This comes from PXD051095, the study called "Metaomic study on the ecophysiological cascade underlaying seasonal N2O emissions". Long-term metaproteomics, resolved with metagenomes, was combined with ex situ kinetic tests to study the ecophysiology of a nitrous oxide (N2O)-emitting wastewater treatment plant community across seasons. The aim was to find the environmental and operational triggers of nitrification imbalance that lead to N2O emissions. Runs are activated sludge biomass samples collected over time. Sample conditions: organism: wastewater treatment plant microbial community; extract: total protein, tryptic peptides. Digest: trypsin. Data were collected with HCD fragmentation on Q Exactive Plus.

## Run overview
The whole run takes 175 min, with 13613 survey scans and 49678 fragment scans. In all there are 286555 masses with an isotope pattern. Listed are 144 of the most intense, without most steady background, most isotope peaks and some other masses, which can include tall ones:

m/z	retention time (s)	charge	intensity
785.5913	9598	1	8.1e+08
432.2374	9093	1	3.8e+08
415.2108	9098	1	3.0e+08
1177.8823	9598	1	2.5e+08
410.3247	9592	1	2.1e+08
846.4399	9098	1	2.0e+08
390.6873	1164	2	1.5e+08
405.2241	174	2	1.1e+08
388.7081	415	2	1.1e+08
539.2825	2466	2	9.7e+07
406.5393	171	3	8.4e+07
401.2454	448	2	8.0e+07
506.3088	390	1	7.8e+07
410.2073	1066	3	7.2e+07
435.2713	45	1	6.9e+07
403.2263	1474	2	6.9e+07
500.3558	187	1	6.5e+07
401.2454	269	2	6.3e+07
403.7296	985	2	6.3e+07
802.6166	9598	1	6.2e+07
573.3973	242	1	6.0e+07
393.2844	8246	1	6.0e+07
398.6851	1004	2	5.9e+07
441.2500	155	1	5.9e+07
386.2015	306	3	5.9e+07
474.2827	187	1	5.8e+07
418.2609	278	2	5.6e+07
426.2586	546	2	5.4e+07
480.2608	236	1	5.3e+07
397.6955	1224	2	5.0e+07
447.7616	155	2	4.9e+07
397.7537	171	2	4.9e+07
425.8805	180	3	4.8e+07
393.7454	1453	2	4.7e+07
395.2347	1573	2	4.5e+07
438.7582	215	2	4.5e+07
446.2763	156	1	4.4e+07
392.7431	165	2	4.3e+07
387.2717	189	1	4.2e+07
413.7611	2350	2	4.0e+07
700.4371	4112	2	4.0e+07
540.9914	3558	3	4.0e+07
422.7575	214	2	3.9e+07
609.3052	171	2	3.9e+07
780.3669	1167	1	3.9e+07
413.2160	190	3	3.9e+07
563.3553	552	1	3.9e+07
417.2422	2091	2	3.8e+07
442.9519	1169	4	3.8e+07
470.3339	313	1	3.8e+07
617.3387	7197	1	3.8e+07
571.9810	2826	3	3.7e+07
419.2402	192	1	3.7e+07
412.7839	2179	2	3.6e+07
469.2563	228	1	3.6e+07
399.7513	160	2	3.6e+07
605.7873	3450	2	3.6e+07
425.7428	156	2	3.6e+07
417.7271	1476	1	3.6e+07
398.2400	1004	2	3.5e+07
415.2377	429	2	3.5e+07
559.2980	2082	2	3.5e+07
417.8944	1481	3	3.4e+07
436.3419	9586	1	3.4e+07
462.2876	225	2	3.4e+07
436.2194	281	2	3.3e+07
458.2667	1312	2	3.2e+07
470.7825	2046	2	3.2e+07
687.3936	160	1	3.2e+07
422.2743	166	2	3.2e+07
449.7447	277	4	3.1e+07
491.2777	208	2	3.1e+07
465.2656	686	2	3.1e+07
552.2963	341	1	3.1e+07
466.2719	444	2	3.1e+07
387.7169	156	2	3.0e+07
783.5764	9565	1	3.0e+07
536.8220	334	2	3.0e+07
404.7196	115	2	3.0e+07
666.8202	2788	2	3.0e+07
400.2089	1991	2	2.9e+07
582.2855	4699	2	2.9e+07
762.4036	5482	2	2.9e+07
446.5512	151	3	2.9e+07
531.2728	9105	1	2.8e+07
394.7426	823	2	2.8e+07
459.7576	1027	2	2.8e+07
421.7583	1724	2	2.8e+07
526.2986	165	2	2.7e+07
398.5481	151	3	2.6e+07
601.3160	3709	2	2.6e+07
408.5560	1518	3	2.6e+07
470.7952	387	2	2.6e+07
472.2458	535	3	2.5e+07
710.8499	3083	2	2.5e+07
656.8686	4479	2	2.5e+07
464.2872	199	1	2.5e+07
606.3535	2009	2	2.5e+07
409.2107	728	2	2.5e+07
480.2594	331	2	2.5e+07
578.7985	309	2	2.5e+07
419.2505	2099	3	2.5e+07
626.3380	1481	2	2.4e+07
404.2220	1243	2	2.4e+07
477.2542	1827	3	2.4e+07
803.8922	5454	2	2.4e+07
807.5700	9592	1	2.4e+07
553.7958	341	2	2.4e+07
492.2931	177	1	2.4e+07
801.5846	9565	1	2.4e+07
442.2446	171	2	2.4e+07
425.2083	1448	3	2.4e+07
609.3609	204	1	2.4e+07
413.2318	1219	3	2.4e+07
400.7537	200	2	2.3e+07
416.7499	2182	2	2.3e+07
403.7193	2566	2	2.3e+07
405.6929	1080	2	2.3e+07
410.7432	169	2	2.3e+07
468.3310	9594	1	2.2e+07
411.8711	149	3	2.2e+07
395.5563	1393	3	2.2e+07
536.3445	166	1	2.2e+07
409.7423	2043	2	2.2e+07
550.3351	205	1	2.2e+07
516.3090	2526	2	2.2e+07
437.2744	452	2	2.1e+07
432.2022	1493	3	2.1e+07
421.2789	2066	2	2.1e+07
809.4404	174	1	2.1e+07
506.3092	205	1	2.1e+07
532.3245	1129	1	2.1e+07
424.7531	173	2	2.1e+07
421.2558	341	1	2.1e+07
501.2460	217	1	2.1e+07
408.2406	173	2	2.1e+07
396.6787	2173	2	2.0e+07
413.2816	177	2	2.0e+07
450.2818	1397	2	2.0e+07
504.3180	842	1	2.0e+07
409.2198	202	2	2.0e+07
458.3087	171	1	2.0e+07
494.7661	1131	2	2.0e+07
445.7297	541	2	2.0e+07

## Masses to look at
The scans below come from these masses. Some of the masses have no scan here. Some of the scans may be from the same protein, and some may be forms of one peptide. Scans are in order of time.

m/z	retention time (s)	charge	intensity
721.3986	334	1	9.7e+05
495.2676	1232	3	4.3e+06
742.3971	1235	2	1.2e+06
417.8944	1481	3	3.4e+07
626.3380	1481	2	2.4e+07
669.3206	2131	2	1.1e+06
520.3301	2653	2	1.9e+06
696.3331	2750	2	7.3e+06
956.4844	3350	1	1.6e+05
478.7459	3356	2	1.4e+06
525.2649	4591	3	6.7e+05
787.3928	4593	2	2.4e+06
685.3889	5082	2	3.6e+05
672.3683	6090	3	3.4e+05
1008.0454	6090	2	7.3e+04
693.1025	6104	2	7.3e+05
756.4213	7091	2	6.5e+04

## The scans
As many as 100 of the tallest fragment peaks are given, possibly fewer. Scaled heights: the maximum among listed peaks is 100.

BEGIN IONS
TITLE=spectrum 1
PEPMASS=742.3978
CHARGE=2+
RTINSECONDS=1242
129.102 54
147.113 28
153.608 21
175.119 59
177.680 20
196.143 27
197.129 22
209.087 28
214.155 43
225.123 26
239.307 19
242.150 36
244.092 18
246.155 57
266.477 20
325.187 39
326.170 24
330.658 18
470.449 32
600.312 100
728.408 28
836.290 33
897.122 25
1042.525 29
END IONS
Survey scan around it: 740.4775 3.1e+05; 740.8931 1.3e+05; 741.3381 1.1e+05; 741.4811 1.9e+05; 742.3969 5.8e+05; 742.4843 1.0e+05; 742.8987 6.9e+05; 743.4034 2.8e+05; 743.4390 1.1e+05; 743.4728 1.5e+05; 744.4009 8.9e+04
Fragment assignments:
600.312,y5
175.119,y1
246.155,y2
214.155,a2
325.187,b3-H2O
242.150,b2
1042.525,y9
728.408,y6
225.123,b2-NH3
326.170,b3-NH3
244.092,int(NE)
Proposed peptide: QLTVNEAKPQEAR
Estimated confidence: 0.99
From: RNA-binding protein (rbpA, B3U4S4, Nitrospira defluvii)

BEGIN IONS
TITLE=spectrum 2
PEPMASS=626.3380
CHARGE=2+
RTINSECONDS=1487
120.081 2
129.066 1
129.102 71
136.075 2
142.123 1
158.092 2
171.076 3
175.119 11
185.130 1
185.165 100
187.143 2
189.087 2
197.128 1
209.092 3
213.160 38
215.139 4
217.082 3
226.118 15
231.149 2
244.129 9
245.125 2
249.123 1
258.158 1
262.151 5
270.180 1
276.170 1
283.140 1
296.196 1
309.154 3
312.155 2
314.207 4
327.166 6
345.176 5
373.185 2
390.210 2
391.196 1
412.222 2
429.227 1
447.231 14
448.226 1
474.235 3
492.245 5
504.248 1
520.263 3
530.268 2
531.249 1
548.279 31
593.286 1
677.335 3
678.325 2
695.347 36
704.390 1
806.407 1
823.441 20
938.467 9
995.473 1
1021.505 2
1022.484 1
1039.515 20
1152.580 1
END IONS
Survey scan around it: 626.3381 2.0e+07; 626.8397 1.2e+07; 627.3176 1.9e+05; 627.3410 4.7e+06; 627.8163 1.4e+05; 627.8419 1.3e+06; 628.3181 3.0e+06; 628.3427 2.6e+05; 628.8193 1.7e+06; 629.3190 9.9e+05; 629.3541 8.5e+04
Fragment assignments:
185.165,a2
213.160,b2
695.347,y6
548.279,y5
823.441,y7
1039.515,y9
447.231,y4
175.119,y1
938.467,y8
244.129,int(DK)
327.166,int(TDK-H2O)
345.176,int(TDK)
262.151,y2
492.245,int(TDKF)
215.139,int(IT)
314.207,b3
217.082,int(TD)
677.335,y6-H2O
520.263,y9^2+
187.143,int(IT-CO)
158.092,y1-NH3
245.125,y2-NH3
390.210,y3
530.268,y5-H2O
1021.505,y9-H2O
120.081,imm(F)
189.087,int(TD-CO)
678.325,y6-NH3
373.185,y3-NH3
412.222,y7^2+
1022.484,y9-NH3
276.170,int(KF)
704.390,b6
197.128,int(IT-H2O)
249.123,int(FT)
296.196,b3-H2O
531.249,y5-NH3
391.196,int(DKF)
Proposed peptide: VITDKFTGQSR
Estimated confidence: 0.99
From: RNA-binding protein (rbpA, B3U4S4, Nitrospira defluvii)

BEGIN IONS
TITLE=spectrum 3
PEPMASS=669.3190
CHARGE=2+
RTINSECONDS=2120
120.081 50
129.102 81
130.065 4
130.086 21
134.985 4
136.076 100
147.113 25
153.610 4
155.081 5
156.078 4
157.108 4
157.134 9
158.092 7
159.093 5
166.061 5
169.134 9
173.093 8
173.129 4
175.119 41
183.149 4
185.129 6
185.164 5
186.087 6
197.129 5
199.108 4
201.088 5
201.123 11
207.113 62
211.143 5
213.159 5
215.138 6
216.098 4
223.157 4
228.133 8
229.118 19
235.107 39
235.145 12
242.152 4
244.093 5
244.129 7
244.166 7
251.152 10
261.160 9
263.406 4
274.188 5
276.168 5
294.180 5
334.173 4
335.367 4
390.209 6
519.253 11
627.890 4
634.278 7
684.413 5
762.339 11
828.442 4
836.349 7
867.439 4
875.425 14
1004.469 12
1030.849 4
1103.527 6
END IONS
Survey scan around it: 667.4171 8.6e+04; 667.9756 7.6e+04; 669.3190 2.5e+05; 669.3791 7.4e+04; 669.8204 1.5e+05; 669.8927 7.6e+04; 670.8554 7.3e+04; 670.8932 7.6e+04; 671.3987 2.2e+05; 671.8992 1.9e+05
Fragment assignments:
136.076,imm(Y)
207.113,a2
175.119,y1
235.107,b2
229.118,int(VE)
875.425,y7
1004.469,y8
762.339,y6
201.123,int(VE-CO)
519.253,y4
158.092,y1-NH3
634.278,y5
390.209,y3
1103.527,y9
244.093,int(QD)
276.168,y2
157.108,y1-H2O
242.152,int(IQ)
216.098,int(NT)
334.173,b3
Proposed peptide: AYVEIQDENTR
Estimated confidence: 0.99
From: Hydroxylamine oxidoreductase (SAMN05216334_1554, A0A1H5YFG4, Nitrosomonas ureae)

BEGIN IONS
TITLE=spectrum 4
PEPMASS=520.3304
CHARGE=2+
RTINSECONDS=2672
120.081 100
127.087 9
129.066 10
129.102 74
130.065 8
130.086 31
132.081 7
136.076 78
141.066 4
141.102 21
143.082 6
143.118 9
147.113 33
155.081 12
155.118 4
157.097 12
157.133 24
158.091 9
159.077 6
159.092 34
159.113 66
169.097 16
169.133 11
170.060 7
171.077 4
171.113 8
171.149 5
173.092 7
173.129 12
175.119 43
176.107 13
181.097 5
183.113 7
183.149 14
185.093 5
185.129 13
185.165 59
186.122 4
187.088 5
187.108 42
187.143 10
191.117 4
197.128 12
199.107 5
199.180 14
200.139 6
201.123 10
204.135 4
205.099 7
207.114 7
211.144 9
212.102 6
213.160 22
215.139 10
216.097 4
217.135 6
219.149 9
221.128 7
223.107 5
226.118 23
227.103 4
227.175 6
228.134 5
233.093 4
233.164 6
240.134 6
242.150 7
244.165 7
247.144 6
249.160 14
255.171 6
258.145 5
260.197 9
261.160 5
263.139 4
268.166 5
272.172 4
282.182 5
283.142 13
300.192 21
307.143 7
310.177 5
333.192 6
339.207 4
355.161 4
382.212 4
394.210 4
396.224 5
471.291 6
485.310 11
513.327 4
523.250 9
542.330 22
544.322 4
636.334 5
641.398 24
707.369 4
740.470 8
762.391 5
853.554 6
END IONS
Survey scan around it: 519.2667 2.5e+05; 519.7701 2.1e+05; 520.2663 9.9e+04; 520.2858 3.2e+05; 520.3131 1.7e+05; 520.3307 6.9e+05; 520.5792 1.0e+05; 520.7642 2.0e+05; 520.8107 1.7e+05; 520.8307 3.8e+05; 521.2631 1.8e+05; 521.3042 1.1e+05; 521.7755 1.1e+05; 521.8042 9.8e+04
Fragment assignments:
129.102,y1-H2O
159.113,a2
187.108,b2
147.113,y1
130.086,y1-NH3
641.398,y6
542.330,y5
300.192,b3
169.097,b2-H2O
283.142,int(GPQ)
485.310,y4
260.197,y2
740.470,y7
853.554,y8
282.182,b3-H2O
396.224,int(GPQL)
382.212,int(VGPQ)
Proposed peptide: SVIVVGPQLK
Estimated confidence: 0.99
From: DNA-directed RNA polymerase subunit beta' (rpoC, A0ABX1TZ65, Candidatus Accumulibacter)

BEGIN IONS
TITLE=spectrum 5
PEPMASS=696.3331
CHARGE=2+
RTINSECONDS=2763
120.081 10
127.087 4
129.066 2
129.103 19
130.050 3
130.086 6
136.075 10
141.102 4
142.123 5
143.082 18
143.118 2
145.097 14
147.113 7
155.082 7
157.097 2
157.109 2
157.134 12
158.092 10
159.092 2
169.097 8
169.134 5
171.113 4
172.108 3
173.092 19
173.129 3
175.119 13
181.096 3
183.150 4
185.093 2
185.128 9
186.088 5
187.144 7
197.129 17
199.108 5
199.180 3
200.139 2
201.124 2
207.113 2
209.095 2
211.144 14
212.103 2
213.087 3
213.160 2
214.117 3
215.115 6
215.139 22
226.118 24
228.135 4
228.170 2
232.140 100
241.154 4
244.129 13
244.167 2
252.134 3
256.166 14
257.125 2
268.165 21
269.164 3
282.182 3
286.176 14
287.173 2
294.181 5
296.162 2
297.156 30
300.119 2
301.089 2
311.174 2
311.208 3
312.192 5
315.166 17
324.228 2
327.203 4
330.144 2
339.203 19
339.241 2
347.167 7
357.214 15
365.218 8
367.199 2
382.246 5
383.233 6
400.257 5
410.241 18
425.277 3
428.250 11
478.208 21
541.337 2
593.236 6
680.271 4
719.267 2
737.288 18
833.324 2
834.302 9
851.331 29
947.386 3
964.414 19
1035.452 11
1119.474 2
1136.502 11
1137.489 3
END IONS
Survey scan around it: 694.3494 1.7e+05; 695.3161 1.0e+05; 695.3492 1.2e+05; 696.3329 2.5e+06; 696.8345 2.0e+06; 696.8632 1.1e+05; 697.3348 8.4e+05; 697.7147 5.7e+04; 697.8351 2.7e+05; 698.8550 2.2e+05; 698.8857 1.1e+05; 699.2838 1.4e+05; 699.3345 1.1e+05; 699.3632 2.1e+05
Fragment assignments:
232.140,y2
851.331,y8
215.139,int(IT)
268.165,int(AIT-H2O)
478.208,y4
173.092,int(TA)
339.203,b4-H2O
964.414,y9
737.288,y7
410.241,b5-H2O
143.082,b2
197.129,int(IT-H2O)
357.214,b4
286.176,int(AIT)
145.097,int(TA-CO)
256.166,b3
175.119,y1
157.134,int(AI-CO)
428.250,b5
1136.502,y11
1035.452,y10
158.092,y1-NH3
834.302,y8-NH3
185.128,int(AI)
155.082,int(TA-H2O)
347.167,y3
187.144,int(IT-CO)
215.115,y2-NH3
593.236,y5
400.257,a5
228.135,int(LN)
680.271,y6
947.386,y9-NH3
1119.474,y11-NH3
541.337,b6
200.139,int(LN-CO)
228.170,a3
330.144,y3-NH3
157.109,y1-H2O
833.324,y8-H2O
Proposed peptide: AAITALNGSDMDGR
Estimated confidence: 0.99
From: RNA-binding protein (rbpA, B3U4S4, Nitrospira defluvii)

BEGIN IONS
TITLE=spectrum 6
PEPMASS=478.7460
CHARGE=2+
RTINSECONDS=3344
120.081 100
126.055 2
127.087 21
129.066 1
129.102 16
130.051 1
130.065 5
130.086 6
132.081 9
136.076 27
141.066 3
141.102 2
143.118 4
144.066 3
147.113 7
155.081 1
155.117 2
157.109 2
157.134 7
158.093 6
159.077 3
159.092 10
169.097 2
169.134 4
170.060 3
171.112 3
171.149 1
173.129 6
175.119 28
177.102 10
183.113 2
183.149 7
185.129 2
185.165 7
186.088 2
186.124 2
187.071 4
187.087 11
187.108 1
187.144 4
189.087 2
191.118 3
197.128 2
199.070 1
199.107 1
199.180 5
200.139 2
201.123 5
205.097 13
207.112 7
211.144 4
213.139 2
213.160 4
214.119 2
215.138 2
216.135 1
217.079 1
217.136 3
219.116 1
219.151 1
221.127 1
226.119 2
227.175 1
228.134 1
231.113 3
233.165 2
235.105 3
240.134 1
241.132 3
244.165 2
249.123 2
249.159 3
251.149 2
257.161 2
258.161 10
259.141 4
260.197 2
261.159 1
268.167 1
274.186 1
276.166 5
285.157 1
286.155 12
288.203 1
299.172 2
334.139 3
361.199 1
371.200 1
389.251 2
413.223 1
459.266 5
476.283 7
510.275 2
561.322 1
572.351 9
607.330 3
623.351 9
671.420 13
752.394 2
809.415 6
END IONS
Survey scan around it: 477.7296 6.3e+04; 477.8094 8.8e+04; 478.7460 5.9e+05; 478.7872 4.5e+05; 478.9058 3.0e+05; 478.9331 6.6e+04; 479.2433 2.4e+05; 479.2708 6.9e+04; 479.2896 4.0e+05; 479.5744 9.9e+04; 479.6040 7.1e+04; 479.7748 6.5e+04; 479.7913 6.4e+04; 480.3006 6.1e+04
Fragment assignments:
120.081,imm(F)
175.119,y1
205.097,b2
187.087,b2-H2O
177.102,a2
623.351,y5
476.283,y4
173.129,int(SL-CO)
158.093,y1-NH3
809.415,y7
276.166,y2
201.123,int(SL)
259.141,y2-NH3
187.071,int(GE)
187.144,int(LT-CO)
334.139,b3
159.077,int(GE-CO)
197.128,int(LT-H2O)
389.251,y3
752.394,y6
215.138,int(LT)
183.113,int(SL-H2O)
157.109,y1-H2O
Proposed peptide: FGEFSLTR
Estimated confidence: 0.99
From: Small ribosomal subunit protein uS19 (rpsS, A0A285C1Q3, Nitrosomonas ureae)

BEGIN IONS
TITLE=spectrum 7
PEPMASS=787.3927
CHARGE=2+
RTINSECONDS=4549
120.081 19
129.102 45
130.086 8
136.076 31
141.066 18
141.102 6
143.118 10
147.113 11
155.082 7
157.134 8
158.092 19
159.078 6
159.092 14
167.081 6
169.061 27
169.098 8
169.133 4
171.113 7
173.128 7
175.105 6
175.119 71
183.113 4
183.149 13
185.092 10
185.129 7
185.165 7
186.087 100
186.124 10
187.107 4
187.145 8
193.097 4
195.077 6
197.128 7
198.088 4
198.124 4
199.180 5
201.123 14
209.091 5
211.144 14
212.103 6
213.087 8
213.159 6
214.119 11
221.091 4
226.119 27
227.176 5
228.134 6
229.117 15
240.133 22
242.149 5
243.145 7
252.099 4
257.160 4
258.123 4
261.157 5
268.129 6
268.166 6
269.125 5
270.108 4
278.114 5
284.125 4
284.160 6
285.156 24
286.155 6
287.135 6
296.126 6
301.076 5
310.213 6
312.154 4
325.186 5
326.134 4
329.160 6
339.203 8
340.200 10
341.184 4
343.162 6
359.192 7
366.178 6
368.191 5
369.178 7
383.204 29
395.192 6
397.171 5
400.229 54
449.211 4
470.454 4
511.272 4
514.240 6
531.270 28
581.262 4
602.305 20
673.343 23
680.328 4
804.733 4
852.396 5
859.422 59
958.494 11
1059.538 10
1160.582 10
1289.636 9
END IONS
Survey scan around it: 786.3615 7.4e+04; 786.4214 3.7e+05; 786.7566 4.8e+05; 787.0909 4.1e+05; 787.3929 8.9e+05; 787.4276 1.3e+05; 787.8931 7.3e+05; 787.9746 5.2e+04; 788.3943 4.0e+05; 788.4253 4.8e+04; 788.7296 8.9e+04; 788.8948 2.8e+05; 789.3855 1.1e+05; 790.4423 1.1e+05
Fragment assignments:
186.087,b2
175.119,y1
859.422,y7
400.229,y3
383.204,y3-NH3
531.270,y4
226.119,int(PQ)
169.061,b2-NH3
285.156,b3
673.343,y6
602.305,y5
158.092,a2
229.117,int(VE)
201.123,int(TV)
159.092,imm(W)
958.494,y8
214.119,int(NV)
186.124,int(NV-CO)
1059.538,y9
1160.582,y10
1289.636,y11
173.128,int(TV-CO)
343.162,int(NVE)
514.240,y4-NH3
268.129,b3-NH3
329.160,int(WAA)
286.155,y2-NH3
397.171,b4-NH3
183.113,int(TV-H2O)
257.160,a3
258.123,int(WA)
198.124,int(PQ-CO)
Proposed peptide: ANVETTVWAAMPQR
Estimated confidence: 0.99
From: Hydroxylamine oxidoreductase (SAMN05216334_1554, A0A1H5YFG4, Nitrosomonas ureae)

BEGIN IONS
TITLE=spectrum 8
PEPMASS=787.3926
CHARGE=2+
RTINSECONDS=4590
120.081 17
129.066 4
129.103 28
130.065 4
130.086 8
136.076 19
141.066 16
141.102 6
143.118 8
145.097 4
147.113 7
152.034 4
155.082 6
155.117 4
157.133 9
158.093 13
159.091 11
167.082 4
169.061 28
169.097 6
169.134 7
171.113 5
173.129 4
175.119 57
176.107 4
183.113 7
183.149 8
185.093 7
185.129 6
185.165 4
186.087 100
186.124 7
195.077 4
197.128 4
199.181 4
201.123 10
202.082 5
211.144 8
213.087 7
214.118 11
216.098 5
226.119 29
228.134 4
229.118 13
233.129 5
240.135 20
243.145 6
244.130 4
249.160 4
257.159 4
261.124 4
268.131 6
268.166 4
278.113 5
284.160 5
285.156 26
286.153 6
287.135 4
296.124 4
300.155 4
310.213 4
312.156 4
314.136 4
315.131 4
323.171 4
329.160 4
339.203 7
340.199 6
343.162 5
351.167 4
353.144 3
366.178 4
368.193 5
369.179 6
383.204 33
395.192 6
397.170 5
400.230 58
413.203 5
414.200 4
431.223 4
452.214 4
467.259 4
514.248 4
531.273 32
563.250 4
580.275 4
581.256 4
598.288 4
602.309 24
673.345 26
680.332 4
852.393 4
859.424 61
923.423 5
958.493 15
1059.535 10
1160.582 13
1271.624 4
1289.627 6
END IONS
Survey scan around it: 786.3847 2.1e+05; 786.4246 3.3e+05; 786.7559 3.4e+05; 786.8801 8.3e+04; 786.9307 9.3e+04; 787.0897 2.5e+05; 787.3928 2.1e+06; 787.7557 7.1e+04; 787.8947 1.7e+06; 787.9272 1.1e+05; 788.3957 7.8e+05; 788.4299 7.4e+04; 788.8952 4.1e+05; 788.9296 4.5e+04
The same precursor as scan 7. The peaks in common include scan 7's y4, y5, y6, y7, y8, y9, y10 and y11.
Fragment assignments:
186.087,b2
859.424,y7
400.230,y3
175.119,y1
383.204,y3-NH3
531.273,y4
226.119,int(PQ)
169.061,b2-NH3
673.345,y6
285.156,b3
602.309,y5
958.493,y8
229.118,int(VE)
1160.582,y10
158.093,a2
159.091,imm(W)
214.118,int(NV)
201.123,int(TV)
1059.535,y9
186.124,int(NV-CO)
183.113,int(TV-H2O)
1289.627,y11
286.153,y2-NH3
268.131,b3-NH3
397.170,b4-NH3
343.162,int(NVE)
514.248,y4-NH3
329.160,int(WAA)
414.200,b4
257.159,a3
598.288,b6-H2O
173.129,int(TV-CO)
Proposed peptide: ANVETTVWAAMPQR
Estimated confidence: 0.99
From: Hydroxylamine oxidoreductase (SAMN05216334_1554, A0A1H5YFG4, Nitrosomonas ureae)

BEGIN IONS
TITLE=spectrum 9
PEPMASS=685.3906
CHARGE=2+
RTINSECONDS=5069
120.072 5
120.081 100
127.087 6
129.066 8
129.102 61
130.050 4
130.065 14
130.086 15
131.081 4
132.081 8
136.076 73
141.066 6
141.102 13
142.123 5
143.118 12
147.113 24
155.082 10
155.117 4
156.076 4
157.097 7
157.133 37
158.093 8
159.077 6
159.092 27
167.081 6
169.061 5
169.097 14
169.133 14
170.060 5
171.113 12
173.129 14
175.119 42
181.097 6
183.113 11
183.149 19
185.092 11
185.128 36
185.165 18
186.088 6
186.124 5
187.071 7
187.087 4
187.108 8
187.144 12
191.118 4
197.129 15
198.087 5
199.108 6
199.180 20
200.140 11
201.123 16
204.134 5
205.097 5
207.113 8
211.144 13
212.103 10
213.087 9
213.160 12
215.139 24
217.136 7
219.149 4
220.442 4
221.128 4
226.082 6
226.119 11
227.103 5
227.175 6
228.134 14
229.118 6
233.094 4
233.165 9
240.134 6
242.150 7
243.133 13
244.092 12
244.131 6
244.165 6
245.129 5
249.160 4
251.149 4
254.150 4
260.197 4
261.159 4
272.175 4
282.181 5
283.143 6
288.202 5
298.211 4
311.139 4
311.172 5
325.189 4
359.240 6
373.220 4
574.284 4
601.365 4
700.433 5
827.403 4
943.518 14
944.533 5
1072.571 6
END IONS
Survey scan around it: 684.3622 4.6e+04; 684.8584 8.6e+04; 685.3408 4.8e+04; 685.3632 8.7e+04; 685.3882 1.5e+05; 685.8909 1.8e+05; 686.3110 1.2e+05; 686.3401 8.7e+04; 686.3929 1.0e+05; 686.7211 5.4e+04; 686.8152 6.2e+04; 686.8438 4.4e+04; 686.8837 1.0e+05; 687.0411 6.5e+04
Fragment assignments:
175.119,y1
157.133,a2
185.128,b2
943.518,y9
158.093,y1-NH3
1072.571,y10
359.240,y3
288.202,y2
700.433,y6
601.365,y5
298.211,b3
Proposed peptide: ALIEGGEVIEALR
Estimated confidence: 0.45
Alternative assignments: ALIEGGEVIEAIR [0.45]
Leucine and isoleucine cannot be told apart here.
From: DNA-directed RNA polymerase subunit beta' (rpoC, A0ABX1TZ65, Candidatus Accumulibacter)

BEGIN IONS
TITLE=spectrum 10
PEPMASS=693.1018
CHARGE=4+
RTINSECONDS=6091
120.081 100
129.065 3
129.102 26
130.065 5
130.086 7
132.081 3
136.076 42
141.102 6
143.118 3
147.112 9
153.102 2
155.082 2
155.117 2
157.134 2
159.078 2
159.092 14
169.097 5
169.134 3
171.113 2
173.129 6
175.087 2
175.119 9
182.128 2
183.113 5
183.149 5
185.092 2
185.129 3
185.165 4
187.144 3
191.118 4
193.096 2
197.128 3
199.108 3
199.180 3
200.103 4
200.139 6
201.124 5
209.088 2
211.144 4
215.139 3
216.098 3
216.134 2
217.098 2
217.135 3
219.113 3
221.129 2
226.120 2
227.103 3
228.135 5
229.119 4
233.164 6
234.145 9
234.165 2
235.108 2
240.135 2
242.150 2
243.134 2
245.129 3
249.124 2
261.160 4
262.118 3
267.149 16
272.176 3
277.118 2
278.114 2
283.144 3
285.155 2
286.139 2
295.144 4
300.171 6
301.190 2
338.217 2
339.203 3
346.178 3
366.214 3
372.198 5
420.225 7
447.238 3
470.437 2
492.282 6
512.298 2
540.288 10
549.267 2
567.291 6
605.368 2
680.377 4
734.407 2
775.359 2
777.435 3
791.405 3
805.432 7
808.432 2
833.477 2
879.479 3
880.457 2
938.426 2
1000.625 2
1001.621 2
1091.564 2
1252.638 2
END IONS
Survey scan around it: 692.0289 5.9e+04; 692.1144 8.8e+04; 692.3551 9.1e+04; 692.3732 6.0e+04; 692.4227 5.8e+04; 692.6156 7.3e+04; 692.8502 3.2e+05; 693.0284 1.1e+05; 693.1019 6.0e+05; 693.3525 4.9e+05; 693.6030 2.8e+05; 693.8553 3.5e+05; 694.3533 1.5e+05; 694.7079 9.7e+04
Fragment assignments:
120.081,imm(F)
136.076,imm(Y)
129.102,y1-H2O
159.092,imm(W)
540.288,b5
147.112,y1
234.145,y2
420.225,y3
805.432,b8
130.086,y1-NH3
567.291,y4
141.102,int(PA-CO)
233.164,int(LF-CO)
372.198,b3
169.097,int(PA)
261.160,int(LF)
200.103,int(AQ)
191.118,int(FA-CO)
680.377,y5
879.479,y7
227.103,int(PE)
447.238,int(LFW)
219.113,int(FA)
199.108,int(PE-CO)
791.405,y6-NH3
777.435,a8
216.098,b2
242.150,int(QL)
512.298,a5
226.120,b4-H2O^2+
216.134,y2-H2O
235.108,int(YA)
234.165,int(LF-CO) 13C
808.432,y6
Proposed peptide: TNRPAPPAPEKEGYAYFAQLFWSK selected as M+1
Estimated confidence: 0.99
From: Hydroxylamine oxidoreductase (SAMN05216334_1554, A0A1H5YFG4, Nitrosomonas ureae)

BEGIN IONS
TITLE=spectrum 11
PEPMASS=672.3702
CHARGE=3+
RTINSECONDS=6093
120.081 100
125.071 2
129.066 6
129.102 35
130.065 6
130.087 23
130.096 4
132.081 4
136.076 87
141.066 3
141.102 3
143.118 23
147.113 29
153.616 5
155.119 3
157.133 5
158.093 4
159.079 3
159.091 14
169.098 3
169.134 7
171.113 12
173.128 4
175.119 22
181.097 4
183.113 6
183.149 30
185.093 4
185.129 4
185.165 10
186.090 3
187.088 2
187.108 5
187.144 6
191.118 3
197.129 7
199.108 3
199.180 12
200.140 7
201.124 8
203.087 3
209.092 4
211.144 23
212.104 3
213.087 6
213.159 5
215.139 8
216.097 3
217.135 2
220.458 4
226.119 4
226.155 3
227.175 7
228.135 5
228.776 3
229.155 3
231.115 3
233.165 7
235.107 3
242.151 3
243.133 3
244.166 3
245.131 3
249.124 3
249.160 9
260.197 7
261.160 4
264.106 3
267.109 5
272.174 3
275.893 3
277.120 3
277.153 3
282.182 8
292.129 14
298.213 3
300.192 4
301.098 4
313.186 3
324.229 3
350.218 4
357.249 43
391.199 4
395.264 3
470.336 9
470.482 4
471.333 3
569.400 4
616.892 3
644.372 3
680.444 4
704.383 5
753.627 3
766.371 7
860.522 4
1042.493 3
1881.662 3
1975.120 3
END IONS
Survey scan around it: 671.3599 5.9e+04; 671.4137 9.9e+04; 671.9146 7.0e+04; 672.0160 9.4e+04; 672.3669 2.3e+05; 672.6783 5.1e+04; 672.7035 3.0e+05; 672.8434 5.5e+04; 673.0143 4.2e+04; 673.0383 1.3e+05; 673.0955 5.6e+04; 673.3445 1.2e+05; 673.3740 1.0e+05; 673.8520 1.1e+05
Fragment assignments:
120.081,imm(F)
136.076,imm(Y)
357.249,y3
129.102,y1-H2O
183.149,int(LP-CO)
147.113,y1
211.144,int(LP)
130.087,y1-NH3
292.129,int(YQ)
185.165,a2
470.336,y4
249.160,int(LY-CO)
215.139,int(EL-CO)
260.197,y2
766.371,b7
200.140,int(QV-CO)
213.159,b2
267.109,int(HE)
228.135,int(QV)
391.199,int(YQV)
350.218,b3
569.400,y5
860.522,y7
324.229,int(LPL)
277.153,int(LY)
249.124,int(FE-CO)
243.133,int(EL)
277.120,int(FE)
Proposed peptide: LVHETDAFELYQVLPLK
Estimated confidence: 0.99
From: Metal transporter (ACCUM_0748, A0A5S4ETJ8, Candidatus Accumulibacter)

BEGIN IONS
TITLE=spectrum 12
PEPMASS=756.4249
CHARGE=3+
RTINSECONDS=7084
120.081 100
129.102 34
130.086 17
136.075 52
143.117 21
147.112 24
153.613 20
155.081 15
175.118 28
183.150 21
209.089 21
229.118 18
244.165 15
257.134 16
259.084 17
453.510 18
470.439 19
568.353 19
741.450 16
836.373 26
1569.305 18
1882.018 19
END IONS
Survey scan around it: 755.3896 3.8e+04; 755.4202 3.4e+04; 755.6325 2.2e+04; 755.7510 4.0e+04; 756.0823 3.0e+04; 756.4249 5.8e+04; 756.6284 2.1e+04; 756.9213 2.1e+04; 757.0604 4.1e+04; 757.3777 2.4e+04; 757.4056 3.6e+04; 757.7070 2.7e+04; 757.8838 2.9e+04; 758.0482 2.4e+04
Fragment assignments: -
Proposed peptide: unknown

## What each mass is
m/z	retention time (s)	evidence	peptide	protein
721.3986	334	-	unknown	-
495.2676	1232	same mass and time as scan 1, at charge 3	QLTVNEAKPQEAR	rbpA
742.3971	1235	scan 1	QLTVNEAKPQEAR	rbpA
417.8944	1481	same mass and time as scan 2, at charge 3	VITDKFTGQSR	rbpA
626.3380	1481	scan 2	VITDKFTGQSR	rbpA
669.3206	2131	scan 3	AYVEIQDENTR	Hydroxylamine oxidoreductase (A0A1H5YFG4)
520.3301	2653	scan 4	SVIVVGPQLK	rpoC
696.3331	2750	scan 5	AAITALNGSDMDGR	rbpA
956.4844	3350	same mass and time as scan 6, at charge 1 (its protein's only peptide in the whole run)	FGEFSLTR	rpsS (rests on one peptide)
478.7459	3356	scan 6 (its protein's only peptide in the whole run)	FGEFSLTR	rpsS (rests on one peptide)
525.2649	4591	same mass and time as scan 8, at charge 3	ANVETTVWAAMPQR	Hydroxylamine oxidoreductase (A0A1H5YFG4)
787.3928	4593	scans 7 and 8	ANVETTVWAAMPQR	Hydroxylamine oxidoreductase (A0A1H5YFG4)
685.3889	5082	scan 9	ALIEGGEVIEALR (I or L uncertain)	rpoC
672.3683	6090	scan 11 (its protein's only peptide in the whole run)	LVHETDAFELYQVLPLK	Metal transporter (A0A5S4ETJ8) (rests on one peptide)
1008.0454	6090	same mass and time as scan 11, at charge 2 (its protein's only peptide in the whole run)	LVHETDAFELYQVLPLK	Metal transporter (A0A5S4ETJ8) (rests on one peptide)
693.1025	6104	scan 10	TNRPAPPAPEKEGYAYFAQLFWSK selected as M+1	Hydroxylamine oxidoreductase (A0A1H5YFG4)
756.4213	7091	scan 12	unknown	-

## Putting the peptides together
- Scans 1, 2 and 5: 3 peptides of RNA-binding protein (rbpA, B3U4S4, Nitrospira defluvii). These scans cover residues 34-44 and 59-85 of its 107 residues.
- Scans 3, 7, 8 and 10: 3 peptides of Hydroxylamine oxidoreductase (SAMN05216334_1554, A0A1H5YFG4, Nitrosomonas ureae). These scans cover residues 234-247, 432-455 and 501-511 of its 570 residues.
- Scans 4 and 9: 2 peptides of DNA-directed RNA polymerase subunit beta' (rpoC, A0ABX1TZ65, Candidatus Accumulibacter). These scans cover residues 353-362 and 824-836 of its 1403 residues.